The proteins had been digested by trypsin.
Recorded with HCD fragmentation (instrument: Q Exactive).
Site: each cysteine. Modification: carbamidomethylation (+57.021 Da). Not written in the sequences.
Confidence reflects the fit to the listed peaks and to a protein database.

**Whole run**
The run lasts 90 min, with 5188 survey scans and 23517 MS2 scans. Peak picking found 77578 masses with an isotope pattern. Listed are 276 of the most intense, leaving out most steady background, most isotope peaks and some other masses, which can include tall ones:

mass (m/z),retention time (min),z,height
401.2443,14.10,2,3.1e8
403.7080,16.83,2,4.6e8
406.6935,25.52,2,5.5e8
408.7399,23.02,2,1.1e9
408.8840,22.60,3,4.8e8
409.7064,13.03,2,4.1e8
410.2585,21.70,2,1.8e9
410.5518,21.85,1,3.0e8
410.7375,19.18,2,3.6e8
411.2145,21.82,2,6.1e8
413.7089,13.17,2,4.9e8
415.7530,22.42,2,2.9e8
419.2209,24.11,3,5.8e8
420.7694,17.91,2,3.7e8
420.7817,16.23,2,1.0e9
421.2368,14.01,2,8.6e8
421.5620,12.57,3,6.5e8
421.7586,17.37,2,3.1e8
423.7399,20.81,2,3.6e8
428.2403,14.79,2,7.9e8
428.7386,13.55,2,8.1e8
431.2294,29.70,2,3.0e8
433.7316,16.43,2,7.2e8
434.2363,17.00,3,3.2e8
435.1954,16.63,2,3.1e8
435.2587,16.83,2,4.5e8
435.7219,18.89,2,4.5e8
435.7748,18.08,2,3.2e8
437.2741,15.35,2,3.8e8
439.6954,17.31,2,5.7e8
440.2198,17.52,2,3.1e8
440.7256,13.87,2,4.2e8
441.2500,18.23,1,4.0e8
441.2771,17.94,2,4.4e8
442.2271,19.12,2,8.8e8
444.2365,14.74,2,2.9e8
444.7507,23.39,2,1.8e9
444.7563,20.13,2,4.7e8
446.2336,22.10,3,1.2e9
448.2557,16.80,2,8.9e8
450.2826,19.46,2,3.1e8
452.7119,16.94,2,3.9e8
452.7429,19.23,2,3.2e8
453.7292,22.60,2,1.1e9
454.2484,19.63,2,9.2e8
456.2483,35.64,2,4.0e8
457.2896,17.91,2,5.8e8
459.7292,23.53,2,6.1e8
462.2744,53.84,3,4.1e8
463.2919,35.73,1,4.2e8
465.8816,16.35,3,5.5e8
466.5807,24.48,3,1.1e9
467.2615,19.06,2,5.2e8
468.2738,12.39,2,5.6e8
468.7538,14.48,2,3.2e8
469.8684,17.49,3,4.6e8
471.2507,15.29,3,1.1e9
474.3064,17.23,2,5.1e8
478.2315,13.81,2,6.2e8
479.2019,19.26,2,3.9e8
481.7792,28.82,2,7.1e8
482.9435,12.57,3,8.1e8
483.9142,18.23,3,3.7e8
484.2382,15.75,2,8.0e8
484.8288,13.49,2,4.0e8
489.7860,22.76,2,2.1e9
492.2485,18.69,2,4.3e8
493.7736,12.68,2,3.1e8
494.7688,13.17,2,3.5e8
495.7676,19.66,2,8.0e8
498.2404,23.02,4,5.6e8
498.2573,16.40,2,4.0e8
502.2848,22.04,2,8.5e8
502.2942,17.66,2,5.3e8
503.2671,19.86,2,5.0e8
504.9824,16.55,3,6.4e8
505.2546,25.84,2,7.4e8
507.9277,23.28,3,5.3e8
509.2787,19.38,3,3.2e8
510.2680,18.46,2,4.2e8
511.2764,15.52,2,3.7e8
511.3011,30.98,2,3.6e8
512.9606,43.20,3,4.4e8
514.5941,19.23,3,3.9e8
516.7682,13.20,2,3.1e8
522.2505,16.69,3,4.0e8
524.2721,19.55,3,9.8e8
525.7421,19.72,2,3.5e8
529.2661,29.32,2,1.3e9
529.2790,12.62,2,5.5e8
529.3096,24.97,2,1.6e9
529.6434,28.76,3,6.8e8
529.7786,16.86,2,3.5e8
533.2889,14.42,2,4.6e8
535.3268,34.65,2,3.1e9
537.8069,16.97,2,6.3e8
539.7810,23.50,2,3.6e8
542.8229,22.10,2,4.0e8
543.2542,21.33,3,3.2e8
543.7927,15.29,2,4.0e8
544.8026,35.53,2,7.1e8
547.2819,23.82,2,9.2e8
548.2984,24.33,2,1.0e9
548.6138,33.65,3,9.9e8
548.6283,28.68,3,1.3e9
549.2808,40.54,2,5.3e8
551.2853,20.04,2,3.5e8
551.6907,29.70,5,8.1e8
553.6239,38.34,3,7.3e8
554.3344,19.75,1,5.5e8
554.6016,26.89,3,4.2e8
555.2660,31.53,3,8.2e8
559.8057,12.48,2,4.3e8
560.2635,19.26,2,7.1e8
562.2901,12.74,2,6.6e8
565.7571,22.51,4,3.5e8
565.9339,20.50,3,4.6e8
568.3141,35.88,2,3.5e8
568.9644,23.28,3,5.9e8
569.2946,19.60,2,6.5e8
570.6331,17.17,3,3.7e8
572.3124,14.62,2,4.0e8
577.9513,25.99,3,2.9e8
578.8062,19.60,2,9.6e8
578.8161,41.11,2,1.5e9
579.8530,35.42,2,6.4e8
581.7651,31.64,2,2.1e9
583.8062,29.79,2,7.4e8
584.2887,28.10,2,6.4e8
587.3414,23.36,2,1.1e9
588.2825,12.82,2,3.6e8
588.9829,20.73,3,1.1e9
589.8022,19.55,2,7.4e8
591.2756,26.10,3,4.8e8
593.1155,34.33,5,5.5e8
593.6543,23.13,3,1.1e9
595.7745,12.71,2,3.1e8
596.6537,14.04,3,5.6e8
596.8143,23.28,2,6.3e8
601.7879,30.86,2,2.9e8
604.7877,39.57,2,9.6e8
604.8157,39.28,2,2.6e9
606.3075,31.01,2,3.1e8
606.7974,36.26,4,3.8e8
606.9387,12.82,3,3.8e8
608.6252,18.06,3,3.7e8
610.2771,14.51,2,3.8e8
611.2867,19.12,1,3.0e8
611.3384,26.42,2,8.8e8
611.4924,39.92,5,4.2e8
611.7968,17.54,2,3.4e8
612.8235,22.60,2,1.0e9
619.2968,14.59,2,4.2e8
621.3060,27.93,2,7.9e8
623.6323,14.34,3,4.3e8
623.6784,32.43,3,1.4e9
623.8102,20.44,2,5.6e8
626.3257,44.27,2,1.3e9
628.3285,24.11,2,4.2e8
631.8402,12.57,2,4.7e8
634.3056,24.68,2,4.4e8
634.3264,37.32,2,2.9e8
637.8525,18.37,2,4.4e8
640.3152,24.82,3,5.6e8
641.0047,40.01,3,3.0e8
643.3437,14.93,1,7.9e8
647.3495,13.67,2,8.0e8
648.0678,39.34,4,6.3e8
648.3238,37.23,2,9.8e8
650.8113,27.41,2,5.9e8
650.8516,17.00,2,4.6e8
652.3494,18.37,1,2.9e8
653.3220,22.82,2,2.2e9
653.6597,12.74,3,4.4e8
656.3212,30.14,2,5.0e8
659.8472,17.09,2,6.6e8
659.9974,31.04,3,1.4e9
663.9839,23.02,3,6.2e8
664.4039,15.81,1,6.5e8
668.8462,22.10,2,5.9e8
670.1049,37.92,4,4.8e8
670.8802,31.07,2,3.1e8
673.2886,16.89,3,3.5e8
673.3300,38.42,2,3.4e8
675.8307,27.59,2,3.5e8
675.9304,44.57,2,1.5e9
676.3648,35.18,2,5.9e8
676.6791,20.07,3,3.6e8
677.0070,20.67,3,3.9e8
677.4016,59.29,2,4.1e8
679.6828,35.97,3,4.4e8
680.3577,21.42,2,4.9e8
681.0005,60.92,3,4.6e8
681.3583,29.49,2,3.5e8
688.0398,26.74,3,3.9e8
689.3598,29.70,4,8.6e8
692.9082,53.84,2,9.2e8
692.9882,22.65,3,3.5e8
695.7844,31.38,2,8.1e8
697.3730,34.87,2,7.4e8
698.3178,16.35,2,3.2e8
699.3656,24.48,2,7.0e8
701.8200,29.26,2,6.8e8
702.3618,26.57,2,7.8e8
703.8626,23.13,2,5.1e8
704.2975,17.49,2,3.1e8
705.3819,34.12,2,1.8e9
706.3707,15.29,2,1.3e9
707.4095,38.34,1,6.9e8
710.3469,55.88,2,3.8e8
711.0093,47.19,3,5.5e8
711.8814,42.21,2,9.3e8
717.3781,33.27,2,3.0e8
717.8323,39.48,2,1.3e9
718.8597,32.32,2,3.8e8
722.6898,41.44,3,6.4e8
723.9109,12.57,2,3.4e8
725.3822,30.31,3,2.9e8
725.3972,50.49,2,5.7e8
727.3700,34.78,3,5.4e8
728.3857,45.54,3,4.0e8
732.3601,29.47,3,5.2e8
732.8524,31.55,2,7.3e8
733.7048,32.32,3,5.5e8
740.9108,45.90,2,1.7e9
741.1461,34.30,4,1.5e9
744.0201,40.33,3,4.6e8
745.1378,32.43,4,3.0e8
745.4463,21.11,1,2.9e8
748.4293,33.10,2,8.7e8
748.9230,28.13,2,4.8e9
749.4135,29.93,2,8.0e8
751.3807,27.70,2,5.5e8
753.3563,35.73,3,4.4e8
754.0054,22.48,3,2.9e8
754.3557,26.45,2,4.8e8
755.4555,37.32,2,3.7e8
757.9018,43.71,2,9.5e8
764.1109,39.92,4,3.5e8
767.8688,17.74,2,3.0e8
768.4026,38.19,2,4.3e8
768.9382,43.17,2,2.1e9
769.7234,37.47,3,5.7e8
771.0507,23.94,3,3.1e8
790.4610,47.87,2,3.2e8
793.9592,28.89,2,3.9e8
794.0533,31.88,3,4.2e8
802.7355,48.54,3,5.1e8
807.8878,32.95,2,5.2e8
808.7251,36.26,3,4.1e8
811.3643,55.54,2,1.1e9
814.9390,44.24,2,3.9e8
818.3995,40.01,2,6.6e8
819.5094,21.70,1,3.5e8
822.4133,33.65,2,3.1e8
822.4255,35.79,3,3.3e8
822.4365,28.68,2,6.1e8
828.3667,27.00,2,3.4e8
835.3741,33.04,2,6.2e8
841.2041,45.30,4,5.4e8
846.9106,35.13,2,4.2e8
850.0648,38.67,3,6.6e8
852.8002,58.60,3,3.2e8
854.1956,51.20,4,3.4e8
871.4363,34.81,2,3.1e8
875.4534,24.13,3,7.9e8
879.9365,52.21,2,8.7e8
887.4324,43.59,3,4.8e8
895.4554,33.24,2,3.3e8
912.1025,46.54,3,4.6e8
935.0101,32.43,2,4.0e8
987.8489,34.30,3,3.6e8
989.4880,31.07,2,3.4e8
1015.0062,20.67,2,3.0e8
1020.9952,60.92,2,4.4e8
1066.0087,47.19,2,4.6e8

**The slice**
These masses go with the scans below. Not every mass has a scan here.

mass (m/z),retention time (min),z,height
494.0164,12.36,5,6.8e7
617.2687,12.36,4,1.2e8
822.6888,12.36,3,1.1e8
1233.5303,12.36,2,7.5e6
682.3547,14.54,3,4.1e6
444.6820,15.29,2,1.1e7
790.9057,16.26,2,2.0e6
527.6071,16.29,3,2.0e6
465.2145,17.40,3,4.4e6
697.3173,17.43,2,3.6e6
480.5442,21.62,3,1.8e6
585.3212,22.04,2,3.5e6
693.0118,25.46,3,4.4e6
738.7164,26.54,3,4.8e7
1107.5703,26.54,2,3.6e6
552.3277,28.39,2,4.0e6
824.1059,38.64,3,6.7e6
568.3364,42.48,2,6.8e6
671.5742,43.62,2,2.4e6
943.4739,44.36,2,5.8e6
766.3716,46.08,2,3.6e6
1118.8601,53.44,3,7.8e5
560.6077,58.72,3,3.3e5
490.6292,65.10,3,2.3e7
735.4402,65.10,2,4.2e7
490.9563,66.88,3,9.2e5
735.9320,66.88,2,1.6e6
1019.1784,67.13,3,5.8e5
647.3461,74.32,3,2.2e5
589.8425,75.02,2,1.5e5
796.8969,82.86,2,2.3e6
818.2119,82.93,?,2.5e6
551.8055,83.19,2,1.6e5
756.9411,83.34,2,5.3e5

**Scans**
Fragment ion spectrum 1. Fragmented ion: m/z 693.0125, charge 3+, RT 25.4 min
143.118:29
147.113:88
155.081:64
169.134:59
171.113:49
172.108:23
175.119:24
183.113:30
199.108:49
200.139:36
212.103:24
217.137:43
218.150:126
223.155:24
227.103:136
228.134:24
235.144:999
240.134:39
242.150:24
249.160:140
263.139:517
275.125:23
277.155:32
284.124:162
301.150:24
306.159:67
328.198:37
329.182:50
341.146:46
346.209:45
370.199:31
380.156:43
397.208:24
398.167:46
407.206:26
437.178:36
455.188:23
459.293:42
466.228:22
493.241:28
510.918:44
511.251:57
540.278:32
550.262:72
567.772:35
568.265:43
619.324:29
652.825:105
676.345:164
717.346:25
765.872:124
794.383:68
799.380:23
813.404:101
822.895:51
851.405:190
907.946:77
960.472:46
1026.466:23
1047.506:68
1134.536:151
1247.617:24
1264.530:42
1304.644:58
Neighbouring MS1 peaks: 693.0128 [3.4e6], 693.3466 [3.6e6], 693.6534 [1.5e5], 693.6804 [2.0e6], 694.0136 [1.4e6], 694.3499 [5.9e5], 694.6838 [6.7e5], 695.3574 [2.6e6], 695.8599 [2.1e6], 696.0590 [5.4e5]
Labelled peaks: 147.113 = y1 | 218.150 = y2 | 346.209 = y3 | 459.293 = y4 | 619.324 = y5 | 676.345 = y6 | 813.404 = y7 | 407.206 = y7^2+ | 960.472 = y8 | 1047.506 = y9 | 1134.536 = y10 | 567.772 = y10^2+ | 1247.617 = y11 | 1304.644 = y12 | 652.825 = y12^2+ | 717.346 = y13^2+ | 765.872 = y14^2+ | 794.383 = y15^2+ | 822.895 = y16^2+ | 851.405 = y17^2+ | 907.946 = y18^2+ | 263.139 = b2 | 200.139 = y2-H2O | 328.198 = y3-H2O | 329.182 = y3-NH3 | 235.144 = a2 | 143.118 = int LG-CO | 155.081 = int GP | 171.113 = int LG | 199.108 = int PE-CO | 212.103 = int GGP | 227.103 = int PE | 228.134 = int LGG | 242.150 = int LQ | 249.160 = int YL-CO | 277.155 = int YL | 284.124 = int GPE | 341.146 = int GGPE | 397.208 = int PEGL
Candidate sequences:
  VYLGGGPEGLSSFHGCLQAK [0.99]

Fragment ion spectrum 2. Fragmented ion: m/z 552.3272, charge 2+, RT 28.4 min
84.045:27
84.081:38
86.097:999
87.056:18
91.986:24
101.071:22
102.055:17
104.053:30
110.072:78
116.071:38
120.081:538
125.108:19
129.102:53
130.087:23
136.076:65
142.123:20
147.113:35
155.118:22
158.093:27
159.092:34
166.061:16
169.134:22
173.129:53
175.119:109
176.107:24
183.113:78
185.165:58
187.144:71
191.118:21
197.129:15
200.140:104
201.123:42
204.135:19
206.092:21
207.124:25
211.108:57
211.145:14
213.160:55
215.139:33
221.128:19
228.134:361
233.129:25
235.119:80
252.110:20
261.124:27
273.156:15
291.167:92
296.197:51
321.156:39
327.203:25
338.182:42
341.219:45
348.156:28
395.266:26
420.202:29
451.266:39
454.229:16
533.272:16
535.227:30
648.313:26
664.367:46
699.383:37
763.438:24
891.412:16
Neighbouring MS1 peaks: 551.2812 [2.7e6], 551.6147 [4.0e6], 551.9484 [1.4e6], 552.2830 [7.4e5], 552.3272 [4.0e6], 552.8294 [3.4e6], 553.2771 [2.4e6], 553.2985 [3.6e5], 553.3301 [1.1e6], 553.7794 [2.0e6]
Labelled peaks: 147.113 = y1 | 204.135 = y2 | 291.167 = y3 | 454.229 = y4 | 664.367 = y6 | 763.438 = y7 | 228.134 = b2 | 341.219 = b3 | 129.102 = y1-H2O | 130.087 = y1-NH3 | 273.156 = y3-H2O | 533.272 = y5-H2O | 211.108 = b2-NH3 | 200.140 = a2 | 185.165 = int LV-CO | 211.145 = int IP | 213.160 = int LV | 233.129 = int PY-CO | 261.124 = int PY | 327.203 = int NLV | 348.156 = int PYS | 84.081 = K-NH3 immonium | 86.097 = L/I immonium | 87.056 = N immonium | 136.076 = Y immonium
Candidate sequences:
  INLVIPYSGK [0.50]
  INIVIPYSGK [0.50]
Mass alone cannot separate the I and L versions.

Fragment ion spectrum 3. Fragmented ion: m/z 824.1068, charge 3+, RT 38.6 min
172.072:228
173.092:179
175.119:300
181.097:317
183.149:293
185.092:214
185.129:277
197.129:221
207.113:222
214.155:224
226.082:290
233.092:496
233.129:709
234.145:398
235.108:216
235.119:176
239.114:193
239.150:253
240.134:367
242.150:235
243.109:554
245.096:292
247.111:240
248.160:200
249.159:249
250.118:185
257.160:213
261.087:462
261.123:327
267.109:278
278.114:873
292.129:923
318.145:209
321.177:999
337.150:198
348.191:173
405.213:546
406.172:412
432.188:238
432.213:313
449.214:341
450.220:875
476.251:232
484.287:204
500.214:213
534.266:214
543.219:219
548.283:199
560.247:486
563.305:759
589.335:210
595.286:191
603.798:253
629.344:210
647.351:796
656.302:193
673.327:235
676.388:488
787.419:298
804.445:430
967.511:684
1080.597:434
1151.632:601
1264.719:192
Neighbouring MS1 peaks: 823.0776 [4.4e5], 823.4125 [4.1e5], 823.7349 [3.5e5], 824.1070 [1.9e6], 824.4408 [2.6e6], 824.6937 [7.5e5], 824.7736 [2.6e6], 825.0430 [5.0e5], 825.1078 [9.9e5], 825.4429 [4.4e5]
Labelled peaks: 234.145 = y2 | 321.177 = y3 | 450.220 = y4 | 563.305 = y5 | 676.388 = y6 | 804.445 = y7 | 967.511 = y8 | 1080.597 = y9 | 1151.632 = y10 | 1264.719 = y11 | 278.114 = b2 | 406.172 = b3 | 534.266 = b4 | 647.351 = b5 | 603.798 = b10^2+ | 432.213 = y4-H2O | 787.419 = y7-NH3 | 261.087 = b2-NH3 | 629.344 = b5-H2O | 595.286 = b10-NH3^2+ | 250.118 = a2 | 172.072 = int GN | 185.129 = int LA | 214.155 = int QL-CO | 233.129 = int PY-CO | 242.150 = int QL | 243.109 = int NQ | 257.160 = int QK | 261.123 = int PY | 292.129 = int YQ | 318.145 = int PYG | 348.191 = int ALY | 405.213 = int LYQ | 432.188 = int PYGN | 476.251 = int ALYQ | 484.287 = int NQKL | 560.247 = int PYGNQ | 673.327 = int PYGNQL
Candidate sequences:
  YNQKLPYGNQLALYQILESSK [0.99]

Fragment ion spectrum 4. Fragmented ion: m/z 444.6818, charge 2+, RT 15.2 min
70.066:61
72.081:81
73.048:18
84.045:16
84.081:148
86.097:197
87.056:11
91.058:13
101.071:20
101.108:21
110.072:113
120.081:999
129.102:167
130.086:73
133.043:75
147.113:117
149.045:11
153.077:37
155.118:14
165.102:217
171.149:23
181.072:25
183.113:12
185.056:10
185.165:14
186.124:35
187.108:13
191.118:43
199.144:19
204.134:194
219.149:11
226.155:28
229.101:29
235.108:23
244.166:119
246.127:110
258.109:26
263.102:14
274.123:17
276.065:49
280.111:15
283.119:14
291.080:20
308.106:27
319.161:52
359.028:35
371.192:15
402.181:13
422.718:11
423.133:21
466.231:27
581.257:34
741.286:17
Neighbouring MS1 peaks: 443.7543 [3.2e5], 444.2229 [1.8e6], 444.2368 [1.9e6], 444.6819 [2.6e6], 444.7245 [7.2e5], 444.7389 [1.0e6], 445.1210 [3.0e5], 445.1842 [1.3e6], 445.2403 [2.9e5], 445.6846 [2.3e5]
Labelled peaks: 147.113 = y1 | 204.134 = y2 | 319.161 = y3 | 466.231 = y4 | 581.257 = y5 | 741.286 = y6 | 308.106 = b2 | 423.133 = b3 | 129.102 = y1-H2O | 130.086 = y1-NH3 | 186.124 = y2-H2O | 187.108 = y2-NH3 | 280.111 = a2 | 235.108 = int DF-CO | 263.102 = int DF | 276.065 = int CD | 84.081 = K-NH3 immonium | 101.108 = K immonium | 120.081 = F immonium | 133.043 = C(cam) immonium
Candidate sequences:
  FCDFDGK [0.99]

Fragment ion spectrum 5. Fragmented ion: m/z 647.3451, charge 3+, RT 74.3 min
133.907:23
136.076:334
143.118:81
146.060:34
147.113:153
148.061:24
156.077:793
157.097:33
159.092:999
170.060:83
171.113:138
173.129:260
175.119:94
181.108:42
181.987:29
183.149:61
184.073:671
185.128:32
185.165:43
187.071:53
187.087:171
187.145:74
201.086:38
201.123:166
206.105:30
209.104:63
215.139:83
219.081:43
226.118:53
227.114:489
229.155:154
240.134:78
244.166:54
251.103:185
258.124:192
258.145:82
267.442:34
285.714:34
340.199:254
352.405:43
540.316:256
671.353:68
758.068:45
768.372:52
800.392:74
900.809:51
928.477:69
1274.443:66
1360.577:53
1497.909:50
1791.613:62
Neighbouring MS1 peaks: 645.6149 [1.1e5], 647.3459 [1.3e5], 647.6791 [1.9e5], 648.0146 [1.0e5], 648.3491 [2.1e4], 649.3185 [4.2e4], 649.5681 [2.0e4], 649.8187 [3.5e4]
Labelled peaks: 156.077 = y1 | 227.114 = y2 | 340.199 = y3 | 540.316 = y5 | 671.353 = y6 | 928.477 = y8 | 258.145 = b2 | 187.087 = b3^2+ | 800.392 = b7 | 209.104 = y2-H2O | 240.134 = b2-H2O | 143.118 = int GL-CO | 171.113 = int GL | 173.129 = int SI-CO | 185.128 = int LA | 201.123 = int SI | 219.081 = int MS | 258.124 = int WA | 159.092 = W immonium
Candidate sequences:
  EKDGLWAVLAWMSILAH [0.99]

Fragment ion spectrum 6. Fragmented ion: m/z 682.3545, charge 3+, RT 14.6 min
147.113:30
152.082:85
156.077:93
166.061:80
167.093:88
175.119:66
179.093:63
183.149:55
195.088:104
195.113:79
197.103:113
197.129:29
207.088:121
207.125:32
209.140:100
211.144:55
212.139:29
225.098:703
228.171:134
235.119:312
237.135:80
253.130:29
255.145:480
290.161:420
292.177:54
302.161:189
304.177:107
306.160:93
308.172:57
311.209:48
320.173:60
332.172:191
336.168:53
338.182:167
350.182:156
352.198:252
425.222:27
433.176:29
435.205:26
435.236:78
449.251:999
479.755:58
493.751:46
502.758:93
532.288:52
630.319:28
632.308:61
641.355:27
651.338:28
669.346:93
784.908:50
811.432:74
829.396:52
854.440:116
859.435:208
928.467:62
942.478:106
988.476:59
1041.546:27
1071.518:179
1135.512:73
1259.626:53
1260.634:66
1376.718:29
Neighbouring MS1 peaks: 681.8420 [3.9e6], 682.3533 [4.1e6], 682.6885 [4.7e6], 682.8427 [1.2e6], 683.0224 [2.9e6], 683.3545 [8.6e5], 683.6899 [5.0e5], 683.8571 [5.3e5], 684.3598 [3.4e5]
Labelled peaks: 255.145 = y2 | 352.198 = y3 | 449.251 = y4 | 829.396 = y8 | 942.478 = y9 | 1041.546 = y10 | 1376.718 = y13 | 854.440 = y16^2+ | 225.098 = b2 | 338.182 = b3 | 435.236 = b4 | 532.288 = b5 | 669.346 = b6 | 502.758 = b9^2+ | 237.135 = y2-H2O | 207.088 = b2-H2O | 320.173 = b3-H2O | 651.338 = b6-H2O | 425.222 = b8-H2O^2+ | 493.751 = b9-H2O^2+ | 197.103 = a2 | 641.355 = a6 | 167.093 = int GH-CO | 183.149 = int LP-CO | 195.088 = int GH | 195.113 = int PP | 207.125 = int PH-CO | 211.144 = int LP | 235.119 = int PH | 332.172 = int PPH | 336.168 = int HPT
Candidate sequences:
  HSLPPHPTHVLGEGHPPHV [0.99]

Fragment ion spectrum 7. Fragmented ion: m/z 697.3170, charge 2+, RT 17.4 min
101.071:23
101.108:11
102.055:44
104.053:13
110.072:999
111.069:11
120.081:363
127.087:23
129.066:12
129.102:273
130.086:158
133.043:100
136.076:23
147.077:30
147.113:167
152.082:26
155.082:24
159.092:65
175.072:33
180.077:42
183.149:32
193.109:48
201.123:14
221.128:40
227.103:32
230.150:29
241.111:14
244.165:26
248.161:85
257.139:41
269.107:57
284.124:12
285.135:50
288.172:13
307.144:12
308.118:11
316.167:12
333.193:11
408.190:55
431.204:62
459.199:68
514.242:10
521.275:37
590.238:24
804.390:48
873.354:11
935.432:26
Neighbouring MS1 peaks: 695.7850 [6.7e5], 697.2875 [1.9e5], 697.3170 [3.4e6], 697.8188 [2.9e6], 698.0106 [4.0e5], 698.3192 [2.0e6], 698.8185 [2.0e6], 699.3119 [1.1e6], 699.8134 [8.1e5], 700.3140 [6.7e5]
Labelled peaks: 147.113 = y1 | 248.161 = y2 | 408.190 = y3 | 521.275 = y4 | 804.390 = y7 | 935.432 = y8 | 175.072 = b2 | 459.199 = b4 | 590.238 = b5 | 873.354 = b8 | 129.102 = y1-H2O | 130.086 = y1-NH3 | 230.150 = y2-H2O | 147.077 = a2 | 431.204 = a4 | 127.087 = int GP-CO | 155.082 = int GP | 227.103 = int PE | 241.111 = int HM-CO | 257.139 = int FH-CO | 269.107 = int HM | 284.124 = int GPE | 285.135 = int FH | 101.108 = K immonium | 102.055 = E immonium | 104.053 = M immonium | 110.072 = H immonium | 120.081 = F immonium | 133.043 = C(cam) immonium
Candidate sequences:
  SSFHMGPELCTK [0.99]

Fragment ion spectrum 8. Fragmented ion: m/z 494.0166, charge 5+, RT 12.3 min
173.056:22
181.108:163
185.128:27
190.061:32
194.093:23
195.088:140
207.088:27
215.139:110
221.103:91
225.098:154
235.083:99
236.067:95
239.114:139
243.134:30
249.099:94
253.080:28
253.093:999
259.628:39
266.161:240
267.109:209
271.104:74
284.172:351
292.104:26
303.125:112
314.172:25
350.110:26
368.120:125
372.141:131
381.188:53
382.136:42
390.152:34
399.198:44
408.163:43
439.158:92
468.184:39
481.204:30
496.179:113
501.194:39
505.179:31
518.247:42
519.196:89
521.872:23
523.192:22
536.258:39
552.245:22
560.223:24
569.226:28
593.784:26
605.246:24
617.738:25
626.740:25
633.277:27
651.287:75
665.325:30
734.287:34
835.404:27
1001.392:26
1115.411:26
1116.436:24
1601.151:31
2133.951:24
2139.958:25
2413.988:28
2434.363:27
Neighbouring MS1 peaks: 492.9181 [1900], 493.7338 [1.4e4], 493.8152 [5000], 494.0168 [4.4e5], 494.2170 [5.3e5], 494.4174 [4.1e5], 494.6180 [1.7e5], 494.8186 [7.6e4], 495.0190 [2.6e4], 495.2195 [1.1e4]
Labelled peaks: 284.172 = y2 | 399.198 = y3 | 536.258 = y4 | 651.287 = y5 | 835.404 = y7 | 253.093 = b2 | 439.158 = b4 | 496.179 = b5 | 734.287 = b7 | 569.226 = b10^2+ | 626.740 = b11^2+ | 266.161 = y2-H2O | 381.188 = y3-H2O | 518.247 = y4-H2O | 259.628 = y4-H2O^2+ | 633.277 = y5-H2O | 235.083 = b2-H2O | 292.104 = b3-H2O | 560.223 = b10-H2O^2+ | 617.738 = b11-H2O^2+ | 225.098 = a2 | 468.184 = a5 | 173.056 = int DG | 185.128 = int LA | 195.088 = int GH | 215.139 = int EL-CO | 221.103 = int HT-H2O | 239.114 = int HT | 243.134 = int EL | 249.099 = int HE-H2O | 267.109 = int HE | 314.172 = int ELA | 368.120 = int DHD | 382.136 = int EHD | 390.152 = int HDH | 481.204 = int LDHD | 505.179 = int DHDH | 519.196 = int HEHD
Candidate sequences:
  HDGEGHTHEHDHELALDHDHK [0.99]

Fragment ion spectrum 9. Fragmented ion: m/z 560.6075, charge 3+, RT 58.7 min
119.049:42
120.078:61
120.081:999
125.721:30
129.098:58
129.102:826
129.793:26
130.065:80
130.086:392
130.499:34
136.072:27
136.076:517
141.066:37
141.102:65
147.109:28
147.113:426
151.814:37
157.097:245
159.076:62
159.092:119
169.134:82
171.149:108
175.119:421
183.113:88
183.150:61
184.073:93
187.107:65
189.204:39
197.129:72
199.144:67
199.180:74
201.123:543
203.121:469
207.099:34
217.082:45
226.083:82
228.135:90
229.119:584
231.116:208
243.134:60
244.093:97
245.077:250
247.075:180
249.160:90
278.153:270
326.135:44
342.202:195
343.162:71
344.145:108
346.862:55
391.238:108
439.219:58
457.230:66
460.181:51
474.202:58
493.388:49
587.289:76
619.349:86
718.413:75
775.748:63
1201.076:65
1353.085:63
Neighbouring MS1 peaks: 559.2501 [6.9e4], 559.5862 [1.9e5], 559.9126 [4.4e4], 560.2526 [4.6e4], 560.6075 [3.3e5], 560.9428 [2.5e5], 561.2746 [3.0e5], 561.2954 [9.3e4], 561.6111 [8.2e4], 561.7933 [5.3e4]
Labelled peaks: 147.113 = y1 | 278.153 = y2 | 391.238 = y3 | 619.349 = y5 | 718.413 = y6 | 231.116 = b2 | 474.202 = b4 | 587.289 = b5 | 129.102 = y1-H2O | 130.086 = y1-NH3 | 203.121 = a2 | 326.135 = int DEV-H2O | 342.202 = int VEI | 343.162 = int VEN | 344.145 = int DEV | 457.230 = int EVVE
Candidate sequences:
  MVENIMDEVVEIMK [0.99]

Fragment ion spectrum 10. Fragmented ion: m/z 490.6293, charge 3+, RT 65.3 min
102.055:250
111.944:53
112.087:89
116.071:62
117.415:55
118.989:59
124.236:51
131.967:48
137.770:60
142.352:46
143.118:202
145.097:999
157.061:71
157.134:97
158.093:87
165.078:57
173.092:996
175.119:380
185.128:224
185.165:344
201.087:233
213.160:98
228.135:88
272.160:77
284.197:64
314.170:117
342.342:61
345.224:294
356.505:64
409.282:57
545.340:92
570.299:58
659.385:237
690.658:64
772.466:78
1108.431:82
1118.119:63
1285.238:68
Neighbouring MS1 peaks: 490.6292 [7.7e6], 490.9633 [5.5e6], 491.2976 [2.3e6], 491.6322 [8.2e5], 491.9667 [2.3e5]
Labelled peaks: 175.119 = y1 | 345.224 = y3 | 545.340 = y5 | 659.385 = y6 | 772.466 = y7 | 173.092 = b2 | 272.160 = b3 | 158.093 = y1-NH3 | 145.097 = a2 | 157.134 = int LA-CO | 185.128 = int LA | 185.165 = int VL-CO | 201.087 = int AE | 213.160 = int VL | 228.135 = int LN | 284.197 = int AVL | 314.170 = int LAE | 102.055 = E immonium | 112.087 = R-NH3 immonium
Candidate sequences:
  TAVLAELLNSLGLR [0.99]

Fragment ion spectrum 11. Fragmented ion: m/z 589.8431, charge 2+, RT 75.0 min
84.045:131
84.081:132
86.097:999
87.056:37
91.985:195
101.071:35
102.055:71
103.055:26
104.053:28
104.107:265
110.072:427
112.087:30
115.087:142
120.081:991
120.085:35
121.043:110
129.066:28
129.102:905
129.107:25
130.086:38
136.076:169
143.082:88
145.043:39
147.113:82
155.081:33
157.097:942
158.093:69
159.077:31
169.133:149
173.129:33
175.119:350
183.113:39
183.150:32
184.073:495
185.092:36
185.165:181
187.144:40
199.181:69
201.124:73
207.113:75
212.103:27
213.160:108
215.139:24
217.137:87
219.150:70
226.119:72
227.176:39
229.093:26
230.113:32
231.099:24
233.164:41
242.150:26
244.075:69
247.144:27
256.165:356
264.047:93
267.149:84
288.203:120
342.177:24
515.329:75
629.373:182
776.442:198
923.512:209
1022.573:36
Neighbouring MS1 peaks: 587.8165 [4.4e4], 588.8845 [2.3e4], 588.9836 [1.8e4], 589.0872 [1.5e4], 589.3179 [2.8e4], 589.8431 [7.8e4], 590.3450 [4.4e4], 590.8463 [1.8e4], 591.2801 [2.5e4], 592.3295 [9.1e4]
Labelled peaks: 175.119 = y1 | 288.203 = y2 | 515.329 = y4 | 629.373 = y5 | 776.442 = y6 | 923.512 = y7 | 1022.573 = y8 | 157.097 = b1 | 256.165 = b2 | 158.093 = y1-NH3 | 129.102 = a1 | 199.181 = int LL-CO | 219.150 = int VF-CO | 227.176 = int LL | 229.093 = int NN | 247.144 = int VF | 342.177 = int NNL | 86.097 = L/I immonium | 87.056 = N immonium | 112.087 = R-NH3 immonium | 120.081 = F immonium
Candidate sequences:
  [Carbamyl]-LVFFNNLLR [0.85]

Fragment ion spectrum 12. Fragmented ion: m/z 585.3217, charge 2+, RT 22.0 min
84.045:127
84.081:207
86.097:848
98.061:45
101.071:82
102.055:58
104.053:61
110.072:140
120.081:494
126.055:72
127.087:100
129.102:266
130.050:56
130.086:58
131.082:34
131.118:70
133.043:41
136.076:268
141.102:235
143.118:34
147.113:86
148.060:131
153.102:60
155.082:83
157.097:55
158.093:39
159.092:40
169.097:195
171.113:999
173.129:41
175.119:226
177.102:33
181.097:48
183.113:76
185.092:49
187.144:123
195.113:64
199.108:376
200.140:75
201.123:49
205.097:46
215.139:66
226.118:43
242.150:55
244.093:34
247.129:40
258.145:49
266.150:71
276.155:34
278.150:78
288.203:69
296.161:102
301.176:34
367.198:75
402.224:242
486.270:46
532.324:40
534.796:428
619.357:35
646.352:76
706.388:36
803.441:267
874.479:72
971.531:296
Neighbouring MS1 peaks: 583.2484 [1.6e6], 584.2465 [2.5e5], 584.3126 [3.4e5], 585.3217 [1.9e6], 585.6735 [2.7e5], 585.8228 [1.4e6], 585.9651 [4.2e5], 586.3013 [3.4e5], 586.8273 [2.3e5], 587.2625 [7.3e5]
Labelled peaks: 175.119 = y1 | 288.203 = y2 | 532.324 = y4 | 619.357 = y5 | 706.388 = y6 | 803.441 = y7 | 402.224 = y7^2+ | 874.479 = y8 | 971.531 = y9 | 486.270 = y9^2+ | 534.796 = y10^2+ | 199.108 = b2 | 296.161 = b3 | 367.198 = b4 | 158.093 = y1-NH3 | 301.176 = y5-H2O^2+ | 181.097 = b2-H2O | 278.150 = b3-H2O | 171.113 = a2 | 141.102 = int PA-CO | 157.097 = int PS-CO | 169.097 = int PA | 185.092 = int PS | 195.113 = int PP | 266.150 = int PPA | 86.097 = L/I immonium | 120.081 = F immonium
Candidate sequences:
  TPPAPSSPFLR [0.99]

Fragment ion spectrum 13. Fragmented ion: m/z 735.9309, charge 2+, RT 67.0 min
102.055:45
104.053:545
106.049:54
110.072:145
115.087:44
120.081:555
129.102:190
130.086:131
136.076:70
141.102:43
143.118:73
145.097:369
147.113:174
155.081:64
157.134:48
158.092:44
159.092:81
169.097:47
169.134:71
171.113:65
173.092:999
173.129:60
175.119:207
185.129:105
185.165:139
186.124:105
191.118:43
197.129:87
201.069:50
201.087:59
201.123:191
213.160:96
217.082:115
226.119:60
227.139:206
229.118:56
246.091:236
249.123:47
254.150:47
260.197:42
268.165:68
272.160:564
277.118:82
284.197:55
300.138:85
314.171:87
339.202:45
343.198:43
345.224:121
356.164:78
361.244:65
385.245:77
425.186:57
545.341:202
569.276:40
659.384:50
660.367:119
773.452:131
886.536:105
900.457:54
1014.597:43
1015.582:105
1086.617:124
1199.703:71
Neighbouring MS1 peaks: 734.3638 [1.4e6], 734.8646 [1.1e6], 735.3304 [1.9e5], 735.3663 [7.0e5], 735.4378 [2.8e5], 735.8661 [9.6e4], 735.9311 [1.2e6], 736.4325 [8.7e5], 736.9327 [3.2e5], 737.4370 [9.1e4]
Against scan 10, the neutral mass is about 0.98 Da heavier. Recurring here: that scan's b2, b3, y1, y3 and y5. Moved by the same mass: scan 10's y6 to 660.367, y7 to 773.452.
Labelled peaks: 175.119 = y1 | 345.224 = y3 | 545.341 = y5 | 660.367 = y6 | 773.452 = y7 | 886.536 = y8 | 1015.582 = y9 | 1086.617 = y10 | 1199.703 = y11 | 173.092 = b2 | 272.160 = b3 | 385.245 = b4 | 158.092 = y1-NH3 | 155.081 = b2-H2O | 254.150 = b3-H2O | 145.097 = a2 | 143.118 = int AV-CO | 157.134 = int LA-CO | 171.113 = int AV | 173.129 = int SL-CO | 185.129 = int LA | 185.165 = int VL-CO | 201.087 = int AE | 201.123 = int SL | 213.160 = int VL | 229.118 = int LN[Deamidated] | 284.197 = int AVL | 314.171 = int LAE | 102.055 = E immonium
Candidate sequences:
  TAVLAELLN[Deamidated]SLGLR [0.98]

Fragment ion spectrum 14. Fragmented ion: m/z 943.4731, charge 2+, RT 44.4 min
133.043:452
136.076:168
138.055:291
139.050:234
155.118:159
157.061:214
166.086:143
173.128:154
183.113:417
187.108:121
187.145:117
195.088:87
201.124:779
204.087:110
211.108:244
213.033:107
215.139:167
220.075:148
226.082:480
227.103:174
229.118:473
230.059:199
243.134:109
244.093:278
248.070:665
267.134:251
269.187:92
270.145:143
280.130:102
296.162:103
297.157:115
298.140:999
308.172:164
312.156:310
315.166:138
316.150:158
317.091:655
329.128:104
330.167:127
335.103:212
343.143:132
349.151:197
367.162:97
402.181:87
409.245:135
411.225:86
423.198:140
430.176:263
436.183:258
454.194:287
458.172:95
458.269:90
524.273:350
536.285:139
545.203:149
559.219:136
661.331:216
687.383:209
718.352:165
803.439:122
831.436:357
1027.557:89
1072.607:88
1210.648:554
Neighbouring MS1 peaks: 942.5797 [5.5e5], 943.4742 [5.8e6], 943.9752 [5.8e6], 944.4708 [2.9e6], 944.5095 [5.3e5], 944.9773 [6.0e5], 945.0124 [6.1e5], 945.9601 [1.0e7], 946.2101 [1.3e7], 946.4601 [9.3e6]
Labelled peaks: 166.086 = y1 | 267.134 = y2 | 687.383 = y6 | 1210.648 = y11 | 229.118 = b2 | 316.150 = b3 | 211.108 = b2-H2O | 298.140 = b3-H2O | 458.172 = b4-H2O | 545.203 = b5-H2O | 201.124 = a2 | 296.162 = int PPT | 308.172 = int HGI | 312.156 = int TID-H2O | 317.091 = int SCS-H2O | 330.167 = int TID | 335.103 = int SCS | 409.245 = int IPPT | 423.198 = int IDHG | 524.273 = int PPTID | 661.331 = int PPTIDH | 133.043 = C(cam) immonium
Candidate sequences:
  EVSCSIPPTIDHGIITF [0.90]

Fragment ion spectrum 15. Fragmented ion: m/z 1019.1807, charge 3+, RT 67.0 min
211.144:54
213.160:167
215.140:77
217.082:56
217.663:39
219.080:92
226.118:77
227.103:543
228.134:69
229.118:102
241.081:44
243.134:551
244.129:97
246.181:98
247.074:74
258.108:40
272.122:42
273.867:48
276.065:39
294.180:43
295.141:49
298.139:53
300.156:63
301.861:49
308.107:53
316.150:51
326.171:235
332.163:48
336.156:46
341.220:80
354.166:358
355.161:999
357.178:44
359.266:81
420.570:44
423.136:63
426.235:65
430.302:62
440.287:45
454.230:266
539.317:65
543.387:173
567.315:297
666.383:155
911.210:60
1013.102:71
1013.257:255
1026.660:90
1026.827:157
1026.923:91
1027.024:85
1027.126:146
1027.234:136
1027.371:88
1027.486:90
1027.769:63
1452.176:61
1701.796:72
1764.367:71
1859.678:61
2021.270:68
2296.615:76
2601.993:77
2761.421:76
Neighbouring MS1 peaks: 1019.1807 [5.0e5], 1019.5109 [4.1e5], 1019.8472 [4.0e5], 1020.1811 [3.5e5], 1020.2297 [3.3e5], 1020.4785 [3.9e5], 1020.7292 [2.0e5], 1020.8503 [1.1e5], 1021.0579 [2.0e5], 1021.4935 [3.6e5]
Labelled peaks: 246.181 = y2 | 359.266 = y3 | 430.302 = y4 | 543.387 = y5 | 241.081 = b2 | 354.166 = b3 | 336.156 = b3-H2O | 326.171 = a3
Candidate sequences:
  [Gln->pyro-Glu]-QELEPEQVLVFCDDKDVEAAVDLALVK [0.60]

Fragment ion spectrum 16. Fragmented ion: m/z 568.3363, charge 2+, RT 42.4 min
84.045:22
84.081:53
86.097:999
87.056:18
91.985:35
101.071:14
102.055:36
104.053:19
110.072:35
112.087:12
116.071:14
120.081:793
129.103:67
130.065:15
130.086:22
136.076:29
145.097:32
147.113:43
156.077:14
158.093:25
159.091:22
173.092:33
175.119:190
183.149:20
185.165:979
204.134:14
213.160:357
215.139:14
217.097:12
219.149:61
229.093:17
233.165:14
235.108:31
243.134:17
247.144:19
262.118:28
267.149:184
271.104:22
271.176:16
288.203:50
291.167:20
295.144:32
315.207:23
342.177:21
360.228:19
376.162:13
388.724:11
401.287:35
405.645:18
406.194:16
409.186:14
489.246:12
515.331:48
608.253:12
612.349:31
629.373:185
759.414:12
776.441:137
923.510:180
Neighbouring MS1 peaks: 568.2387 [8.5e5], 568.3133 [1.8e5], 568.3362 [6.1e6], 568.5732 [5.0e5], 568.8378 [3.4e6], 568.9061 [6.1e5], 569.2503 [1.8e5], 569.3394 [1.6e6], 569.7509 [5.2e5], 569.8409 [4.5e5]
Relative to scan 11, this peptide measures about 43.01 Da lighter. The peaks in common include that scan's y1, y2, y4, y5, y6 and y7.
Labelled peaks: 175.119 = y1 | 288.203 = y2 | 401.287 = y3 | 515.331 = y4 | 629.373 = y5 | 776.441 = y6 | 388.724 = y6^2+ | 923.510 = y7 | 213.160 = b2 | 360.228 = b3 | 158.093 = y1-NH3 | 271.176 = y2-NH3 | 612.349 = y5-NH3 | 759.414 = y6-NH3 | 185.165 = a2 | 219.149 = int VF-CO | 229.093 = int NN | 247.144 = int VF | 262.118 = int FN | 267.149 = int FF-CO | 295.144 = int FF | 342.177 = int NNL | 376.162 = int FNN | 409.186 = int FFN | 489.246 = int FNNL | 86.097 = L/I immonium | 87.056 = N immonium | 112.087 = R-NH3 immonium | 120.081 = F immonium
Candidate sequences:
  LVFFNNLLR [0.99]

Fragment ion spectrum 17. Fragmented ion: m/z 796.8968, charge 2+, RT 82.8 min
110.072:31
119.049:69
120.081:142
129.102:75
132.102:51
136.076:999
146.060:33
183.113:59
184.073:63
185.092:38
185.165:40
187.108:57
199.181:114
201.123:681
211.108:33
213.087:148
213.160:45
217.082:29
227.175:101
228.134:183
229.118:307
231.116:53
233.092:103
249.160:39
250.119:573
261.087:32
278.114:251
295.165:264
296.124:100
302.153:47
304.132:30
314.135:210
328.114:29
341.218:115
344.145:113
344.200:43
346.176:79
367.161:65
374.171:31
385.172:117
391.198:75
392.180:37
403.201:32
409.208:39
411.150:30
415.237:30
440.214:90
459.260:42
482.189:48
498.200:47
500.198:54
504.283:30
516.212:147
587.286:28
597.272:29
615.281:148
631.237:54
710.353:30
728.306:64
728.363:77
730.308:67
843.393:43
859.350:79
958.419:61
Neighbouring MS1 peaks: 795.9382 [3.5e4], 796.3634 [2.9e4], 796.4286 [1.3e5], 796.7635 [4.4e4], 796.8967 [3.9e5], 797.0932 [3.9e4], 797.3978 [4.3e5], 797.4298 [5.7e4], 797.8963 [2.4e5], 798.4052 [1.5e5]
Labelled peaks: 132.102 = y1 | 295.165 = y2 | 409.208 = y3 | 229.118 = b2 | 344.145 = b3 | 728.306 = b7 | 859.350 = b8 | 958.419 = b9 | 391.198 = y3-H2O | 392.180 = y3-NH3 | 504.283 = y4-H2O | 211.108 = b2-H2O | 201.123 = a2 | 296.124 = int PDT-H2O | 302.153 = int AMV | 304.132 = int TAM | 314.135 = int PDT | 328.114 = int DPD | 341.218 = int LIN | 344.200 = int MVL | 385.172 = int PDTA | 403.201 = int TAMV | 415.237 = int AMVL | 516.212 = int PDTAM | 615.281 = int PDTAMV | 136.076 = Y immonium
Candidate sequences:
  DLDPDTAMVLINYI [0.99]

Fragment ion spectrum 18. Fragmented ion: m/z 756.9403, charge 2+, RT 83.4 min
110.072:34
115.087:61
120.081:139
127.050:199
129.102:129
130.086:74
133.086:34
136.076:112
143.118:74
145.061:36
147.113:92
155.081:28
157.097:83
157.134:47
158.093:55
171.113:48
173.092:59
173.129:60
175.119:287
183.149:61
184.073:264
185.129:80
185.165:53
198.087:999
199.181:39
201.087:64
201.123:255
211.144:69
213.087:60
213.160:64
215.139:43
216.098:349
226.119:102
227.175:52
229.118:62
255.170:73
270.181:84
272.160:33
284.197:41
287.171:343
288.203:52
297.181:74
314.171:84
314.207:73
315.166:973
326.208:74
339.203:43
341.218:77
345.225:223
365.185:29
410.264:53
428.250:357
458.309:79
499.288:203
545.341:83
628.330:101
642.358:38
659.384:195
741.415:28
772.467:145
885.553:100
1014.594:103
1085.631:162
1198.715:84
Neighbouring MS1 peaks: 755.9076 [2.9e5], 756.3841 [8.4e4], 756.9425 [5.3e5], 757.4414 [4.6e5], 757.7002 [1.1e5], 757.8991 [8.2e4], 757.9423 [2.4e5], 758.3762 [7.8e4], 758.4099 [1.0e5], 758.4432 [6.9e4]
Against scan 10, the neutral mass is about 43.00 Da heavier. Recurring here: scan 10's y1, y3, y5, y6 and y7. Moved by the same mass: that scan's b2 to 216.098, b3 to 315.166.
Labelled peaks: 175.119 = y1 | 288.203 = y2 | 345.225 = y3 | 458.309 = y4 | 545.341 = y5 | 659.384 = y6 | 772.467 = y7 | 885.553 = y8 | 1014.594 = y9 | 1085.631 = y10 | 1198.715 = y11 | 145.061 = b1 | 216.098 = b2 | 315.166 = b3 | 428.250 = b4 | 499.288 = b5 | 628.330 = b6 | 741.415 = b7 | 158.093 = y1-NH3 | 642.358 = y6-NH3 | 198.087 = b2-H2O | 287.171 = a3 | 143.118 = int AV-CO | 157.134 = int LA-CO | 171.113 = int AV | 173.092 = int AE-CO | 173.129 = int SL-CO | 185.129 = int LA | 185.165 = int VL-CO | 199.181 = int LL-CO | 201.087 = int AE | 201.123 = int SL | 213.160 = int VL | 227.175 = int LL | 284.197 = int AVL | 314.171 = int LAE | 341.218 = int LLN
Candidate sequences:
  [Carbamyl]-TAVLAELLNSLGLR [0.90]

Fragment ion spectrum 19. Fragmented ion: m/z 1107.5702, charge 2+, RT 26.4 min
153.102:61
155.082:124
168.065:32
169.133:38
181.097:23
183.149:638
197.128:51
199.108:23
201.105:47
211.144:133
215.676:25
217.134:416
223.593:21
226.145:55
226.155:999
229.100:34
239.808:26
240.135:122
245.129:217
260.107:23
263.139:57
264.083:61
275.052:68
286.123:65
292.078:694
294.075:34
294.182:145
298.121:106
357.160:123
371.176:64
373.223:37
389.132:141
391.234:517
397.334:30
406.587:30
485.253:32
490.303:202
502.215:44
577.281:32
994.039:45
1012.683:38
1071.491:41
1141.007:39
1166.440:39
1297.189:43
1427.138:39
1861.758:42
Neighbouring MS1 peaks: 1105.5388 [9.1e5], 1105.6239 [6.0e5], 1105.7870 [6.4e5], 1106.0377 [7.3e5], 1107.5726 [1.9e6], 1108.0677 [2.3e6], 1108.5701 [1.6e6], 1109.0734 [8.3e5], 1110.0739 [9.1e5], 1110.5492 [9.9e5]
Labelled peaks: 294.182 = y2 | 391.234 = y3 | 490.303 = y4 | 292.078 = b2 | 389.132 = b3 | 502.215 = b4 | 373.223 = y3-H2O | 264.083 = a2 | 286.123 = int PGM | 357.160 = int PMQ | 371.176 = int CPL | 485.253 = int KPMQ
Candidate sequences:
  MCPLPKPMQKPGMIDVPFK [0.90]

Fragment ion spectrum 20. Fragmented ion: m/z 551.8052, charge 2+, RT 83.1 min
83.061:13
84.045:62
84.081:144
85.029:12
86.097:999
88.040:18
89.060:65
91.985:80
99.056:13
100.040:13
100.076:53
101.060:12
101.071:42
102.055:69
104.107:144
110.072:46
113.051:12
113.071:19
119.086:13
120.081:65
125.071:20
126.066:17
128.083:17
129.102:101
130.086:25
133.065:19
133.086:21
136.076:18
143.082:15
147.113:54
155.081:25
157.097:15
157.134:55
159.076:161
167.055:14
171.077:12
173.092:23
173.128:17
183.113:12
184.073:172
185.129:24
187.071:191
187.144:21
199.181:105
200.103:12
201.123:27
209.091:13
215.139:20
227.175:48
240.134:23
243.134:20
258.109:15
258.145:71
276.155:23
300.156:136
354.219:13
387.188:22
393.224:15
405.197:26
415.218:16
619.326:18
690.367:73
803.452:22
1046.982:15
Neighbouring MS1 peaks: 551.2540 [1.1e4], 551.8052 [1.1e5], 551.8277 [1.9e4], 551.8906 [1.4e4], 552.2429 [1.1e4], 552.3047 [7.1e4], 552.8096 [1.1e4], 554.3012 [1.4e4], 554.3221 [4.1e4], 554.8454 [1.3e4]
Labelled peaks: 147.113 = y1 | 276.155 = y2 | 405.197 = y3 | 619.326 = y5 | 690.367 = y6 | 803.452 = y7 | 187.071 = b2 | 300.156 = b3 | 129.102 = y1-H2O | 130.086 = y1-NH3 | 258.145 = y2-H2O | 387.188 = y3-H2O | 393.224 = y7-H2O^2+ | 88.040 = a1 | 159.076 = a2 | 155.081 = int AT-H2O | 157.134 = int AL-CO | 173.092 = int AT | 185.129 = int AL | 187.144 = int TI-CO | 199.181 = int LI-CO | 215.139 = int TI | 227.175 = int LI | 243.134 = int IE | 415.218 = int ATIE | 84.045 = E-H2O immonium | 84.081 = K-NH3 immonium | 86.097 = L/I immonium | 102.055 = E immonium
Candidate sequences:
  DALIATIEEK [0.99]

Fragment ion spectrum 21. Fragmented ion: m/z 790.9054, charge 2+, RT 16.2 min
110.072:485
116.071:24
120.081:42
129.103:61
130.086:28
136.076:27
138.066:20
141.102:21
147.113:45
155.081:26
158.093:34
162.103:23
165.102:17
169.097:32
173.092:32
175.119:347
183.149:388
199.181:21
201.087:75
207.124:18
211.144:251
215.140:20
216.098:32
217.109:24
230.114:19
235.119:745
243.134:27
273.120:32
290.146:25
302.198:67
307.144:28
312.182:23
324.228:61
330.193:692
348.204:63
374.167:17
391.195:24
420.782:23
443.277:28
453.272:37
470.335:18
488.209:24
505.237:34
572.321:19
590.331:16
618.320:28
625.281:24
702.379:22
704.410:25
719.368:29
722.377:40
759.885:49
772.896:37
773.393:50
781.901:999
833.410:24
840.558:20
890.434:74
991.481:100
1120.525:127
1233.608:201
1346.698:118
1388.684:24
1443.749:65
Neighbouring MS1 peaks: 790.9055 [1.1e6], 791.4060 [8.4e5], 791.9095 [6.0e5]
Labelled peaks: 175.119 = y1 | 290.146 = y2 | 391.195 = y3 | 505.237 = y4 | 618.320 = y5 | 719.368 = y6 | 833.410 = y7 | 890.434 = y8 | 991.481 = y9 | 1120.525 = y10 | 1233.608 = y11 | 1346.698 = y12 | 1443.749 = y13 | 722.377 = y13^2+ | 235.119 = b2 | 348.204 = b3 | 590.331 = b5 | 158.093 = y1-NH3 | 273.120 = y2-NH3 | 374.167 = y3-NH3 | 488.209 = y4-NH3 | 217.109 = b2-H2O | 330.193 = b3-H2O | 443.277 = b4-H2O | 572.321 = b5-H2O | 1388.684 = b13-H2O | 207.124 = a2 | 781.901 = parent-H2O^2+ | 183.149 = int PI-CO | 211.144 = int PI | 215.140 = int TL | 216.098 = int NT | 243.134 = int LE | 324.228 = int PIL | 453.272 = int PILE | 110.072 = H immonium
Candidate sequences:
  HPILETGNTLNTDR [0.99]

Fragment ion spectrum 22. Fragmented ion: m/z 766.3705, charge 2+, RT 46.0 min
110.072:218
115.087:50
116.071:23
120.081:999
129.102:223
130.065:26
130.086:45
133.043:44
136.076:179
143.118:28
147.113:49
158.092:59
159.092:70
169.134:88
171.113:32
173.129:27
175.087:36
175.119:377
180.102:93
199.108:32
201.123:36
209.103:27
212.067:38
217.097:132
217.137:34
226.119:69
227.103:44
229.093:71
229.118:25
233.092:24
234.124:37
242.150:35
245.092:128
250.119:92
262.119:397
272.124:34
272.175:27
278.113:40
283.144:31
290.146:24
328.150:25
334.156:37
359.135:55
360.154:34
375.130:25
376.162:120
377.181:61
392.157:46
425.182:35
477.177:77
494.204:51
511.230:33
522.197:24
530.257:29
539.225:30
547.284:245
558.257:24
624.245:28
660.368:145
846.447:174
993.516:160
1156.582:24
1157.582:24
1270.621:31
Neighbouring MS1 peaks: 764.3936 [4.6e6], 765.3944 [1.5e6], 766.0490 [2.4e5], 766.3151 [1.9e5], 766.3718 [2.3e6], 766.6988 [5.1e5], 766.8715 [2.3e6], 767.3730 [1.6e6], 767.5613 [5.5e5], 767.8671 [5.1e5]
Labelled peaks: 175.119 = y1 | 290.146 = y2 | 377.181 = y3 | 547.284 = y5 | 660.368 = y6 | 846.447 = y7 | 993.516 = y8 | 1156.582 = y9 | 1270.621 = y10 | 262.119 = b2 | 376.162 = b3 | 539.225 = b4 | 158.092 = y1-NH3 | 360.154 = y3-NH3 | 530.257 = y5-NH3 | 245.092 = b2-NH3 | 359.135 = b3-NH3 | 522.197 = b4-NH3 | 234.124 = a2 | 511.230 = a4 | 143.118 = int IG-CO | 171.113 = int IG | 173.129 = int LS-CO | 201.123 = int LS | 229.093 = int NN | 250.119 = int NY-CO | 278.113 = int NY | 334.156 = int FW | 392.157 = int NNY | 425.182 = int NYF | 120.081 = F immonium | 136.076 = Y immonium | 159.092 = W immonium | 1157.582 = y9 isotope
Candidate sequences:
  FNNYFWIGLSDR [0.99]

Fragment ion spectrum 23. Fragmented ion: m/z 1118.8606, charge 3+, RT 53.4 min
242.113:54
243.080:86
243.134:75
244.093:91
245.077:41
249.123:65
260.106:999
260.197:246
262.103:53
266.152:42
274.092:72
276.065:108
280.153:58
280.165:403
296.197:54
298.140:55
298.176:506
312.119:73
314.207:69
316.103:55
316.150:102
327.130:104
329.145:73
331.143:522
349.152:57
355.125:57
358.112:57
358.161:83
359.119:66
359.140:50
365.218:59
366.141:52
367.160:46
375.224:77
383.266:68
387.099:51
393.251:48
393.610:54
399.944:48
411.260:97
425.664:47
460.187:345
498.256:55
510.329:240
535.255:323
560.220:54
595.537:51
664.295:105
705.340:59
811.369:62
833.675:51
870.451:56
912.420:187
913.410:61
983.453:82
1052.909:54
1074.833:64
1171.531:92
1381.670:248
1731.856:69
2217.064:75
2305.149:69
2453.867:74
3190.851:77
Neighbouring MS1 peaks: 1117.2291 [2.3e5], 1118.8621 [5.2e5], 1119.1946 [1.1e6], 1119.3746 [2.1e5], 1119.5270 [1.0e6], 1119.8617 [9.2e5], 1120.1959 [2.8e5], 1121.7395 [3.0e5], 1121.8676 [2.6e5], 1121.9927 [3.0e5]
Labelled peaks: 260.197 = y2 | 375.224 = y3 | 535.255 = y4 | 664.295 = y5 | 811.369 = y6 | 912.420 = y7 | 983.453 = y8 | 1171.531 = y10 | 1381.670 = y12 | 260.106 = b2 | 331.143 = b3 | 460.187 = b4 | 243.080 = b2-NH3 | 243.134 = int IE | 244.093 = int DQ | 245.077 = int ED | 249.123 = int TF | 276.065 = int CD | 280.165 = int PVT-H2O | 296.197 = int VTL-H2O | 298.140 = int AEP | 298.176 = int PVT | 314.207 = int VTL | 316.150 = int SDI | 329.145 = int QAE | 358.161 = int DIE | 359.119 = int DQD | 411.260 = int PVTL | 510.329 = int PVTLV
Candidate sequences:
  MQAEPVTLVSDIEDQDTTPLSTATFECDIK [0.90]

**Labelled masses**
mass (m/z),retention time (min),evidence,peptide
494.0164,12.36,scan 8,HDGEGHTHEHDHELALDHDHK
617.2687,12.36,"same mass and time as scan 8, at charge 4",HDGEGHTHEHDHELALDHDHK
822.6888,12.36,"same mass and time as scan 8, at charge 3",HDGEGHTHEHDHELALDHDHK
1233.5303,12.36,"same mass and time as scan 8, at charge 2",HDGEGHTHEHDHELALDHDHK
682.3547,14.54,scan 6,HSLPPHPTHVLGEGHPPHV
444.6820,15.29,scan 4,FCDFDGK
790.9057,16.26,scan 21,HPILETGNTLNTDR
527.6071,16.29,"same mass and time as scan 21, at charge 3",HPILETGNTLNTDR
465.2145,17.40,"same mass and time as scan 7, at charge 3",SSFHMGPELCTK
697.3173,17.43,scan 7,SSFHMGPELCTK
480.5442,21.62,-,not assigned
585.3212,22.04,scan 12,TPPAPSSPFLR
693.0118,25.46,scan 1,VYLGGGPEGLSSFHGCLQAK
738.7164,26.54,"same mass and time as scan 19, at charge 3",MCPLPKPMQKPGMIDVPFK
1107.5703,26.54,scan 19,MCPLPKPMQKPGMIDVPFK
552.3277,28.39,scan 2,INLVIPYSGK (I or L uncertain)
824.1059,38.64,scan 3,YNQKLPYGNQLALYQILESSK
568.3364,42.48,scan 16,LVFFNNLLR
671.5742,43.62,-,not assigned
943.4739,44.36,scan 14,EVSCSIPPTIDHGIITF
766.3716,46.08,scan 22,FNNYFWIGLSDR
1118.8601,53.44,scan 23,MQAEPVTLVSDIEDQDTTPLSTATFECDIK
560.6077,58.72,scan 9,MVENIMDEVVEIMK
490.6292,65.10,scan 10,TAVLAELLNSLGLR
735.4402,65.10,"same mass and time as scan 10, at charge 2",TAVLAELLNSLGLR
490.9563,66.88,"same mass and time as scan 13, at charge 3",TAVLAELLN[Deamidated]SLGLR
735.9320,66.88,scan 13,TAVLAELLN[Deamidated]SLGLR
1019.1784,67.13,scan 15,[Gln->pyro-Glu]-QELEPEQVLVFCDDKDVEAAVDLALVK (uncertain)
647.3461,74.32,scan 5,EKDGLWAVLAWMSILAH
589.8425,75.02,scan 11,[Carbamyl]-LVFFNNLLR
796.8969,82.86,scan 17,DLDPDTAMVLINYI
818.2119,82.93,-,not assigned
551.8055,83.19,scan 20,DALIATIEEK
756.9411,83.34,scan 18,[Carbamyl]-TAVLAELLNSLGLR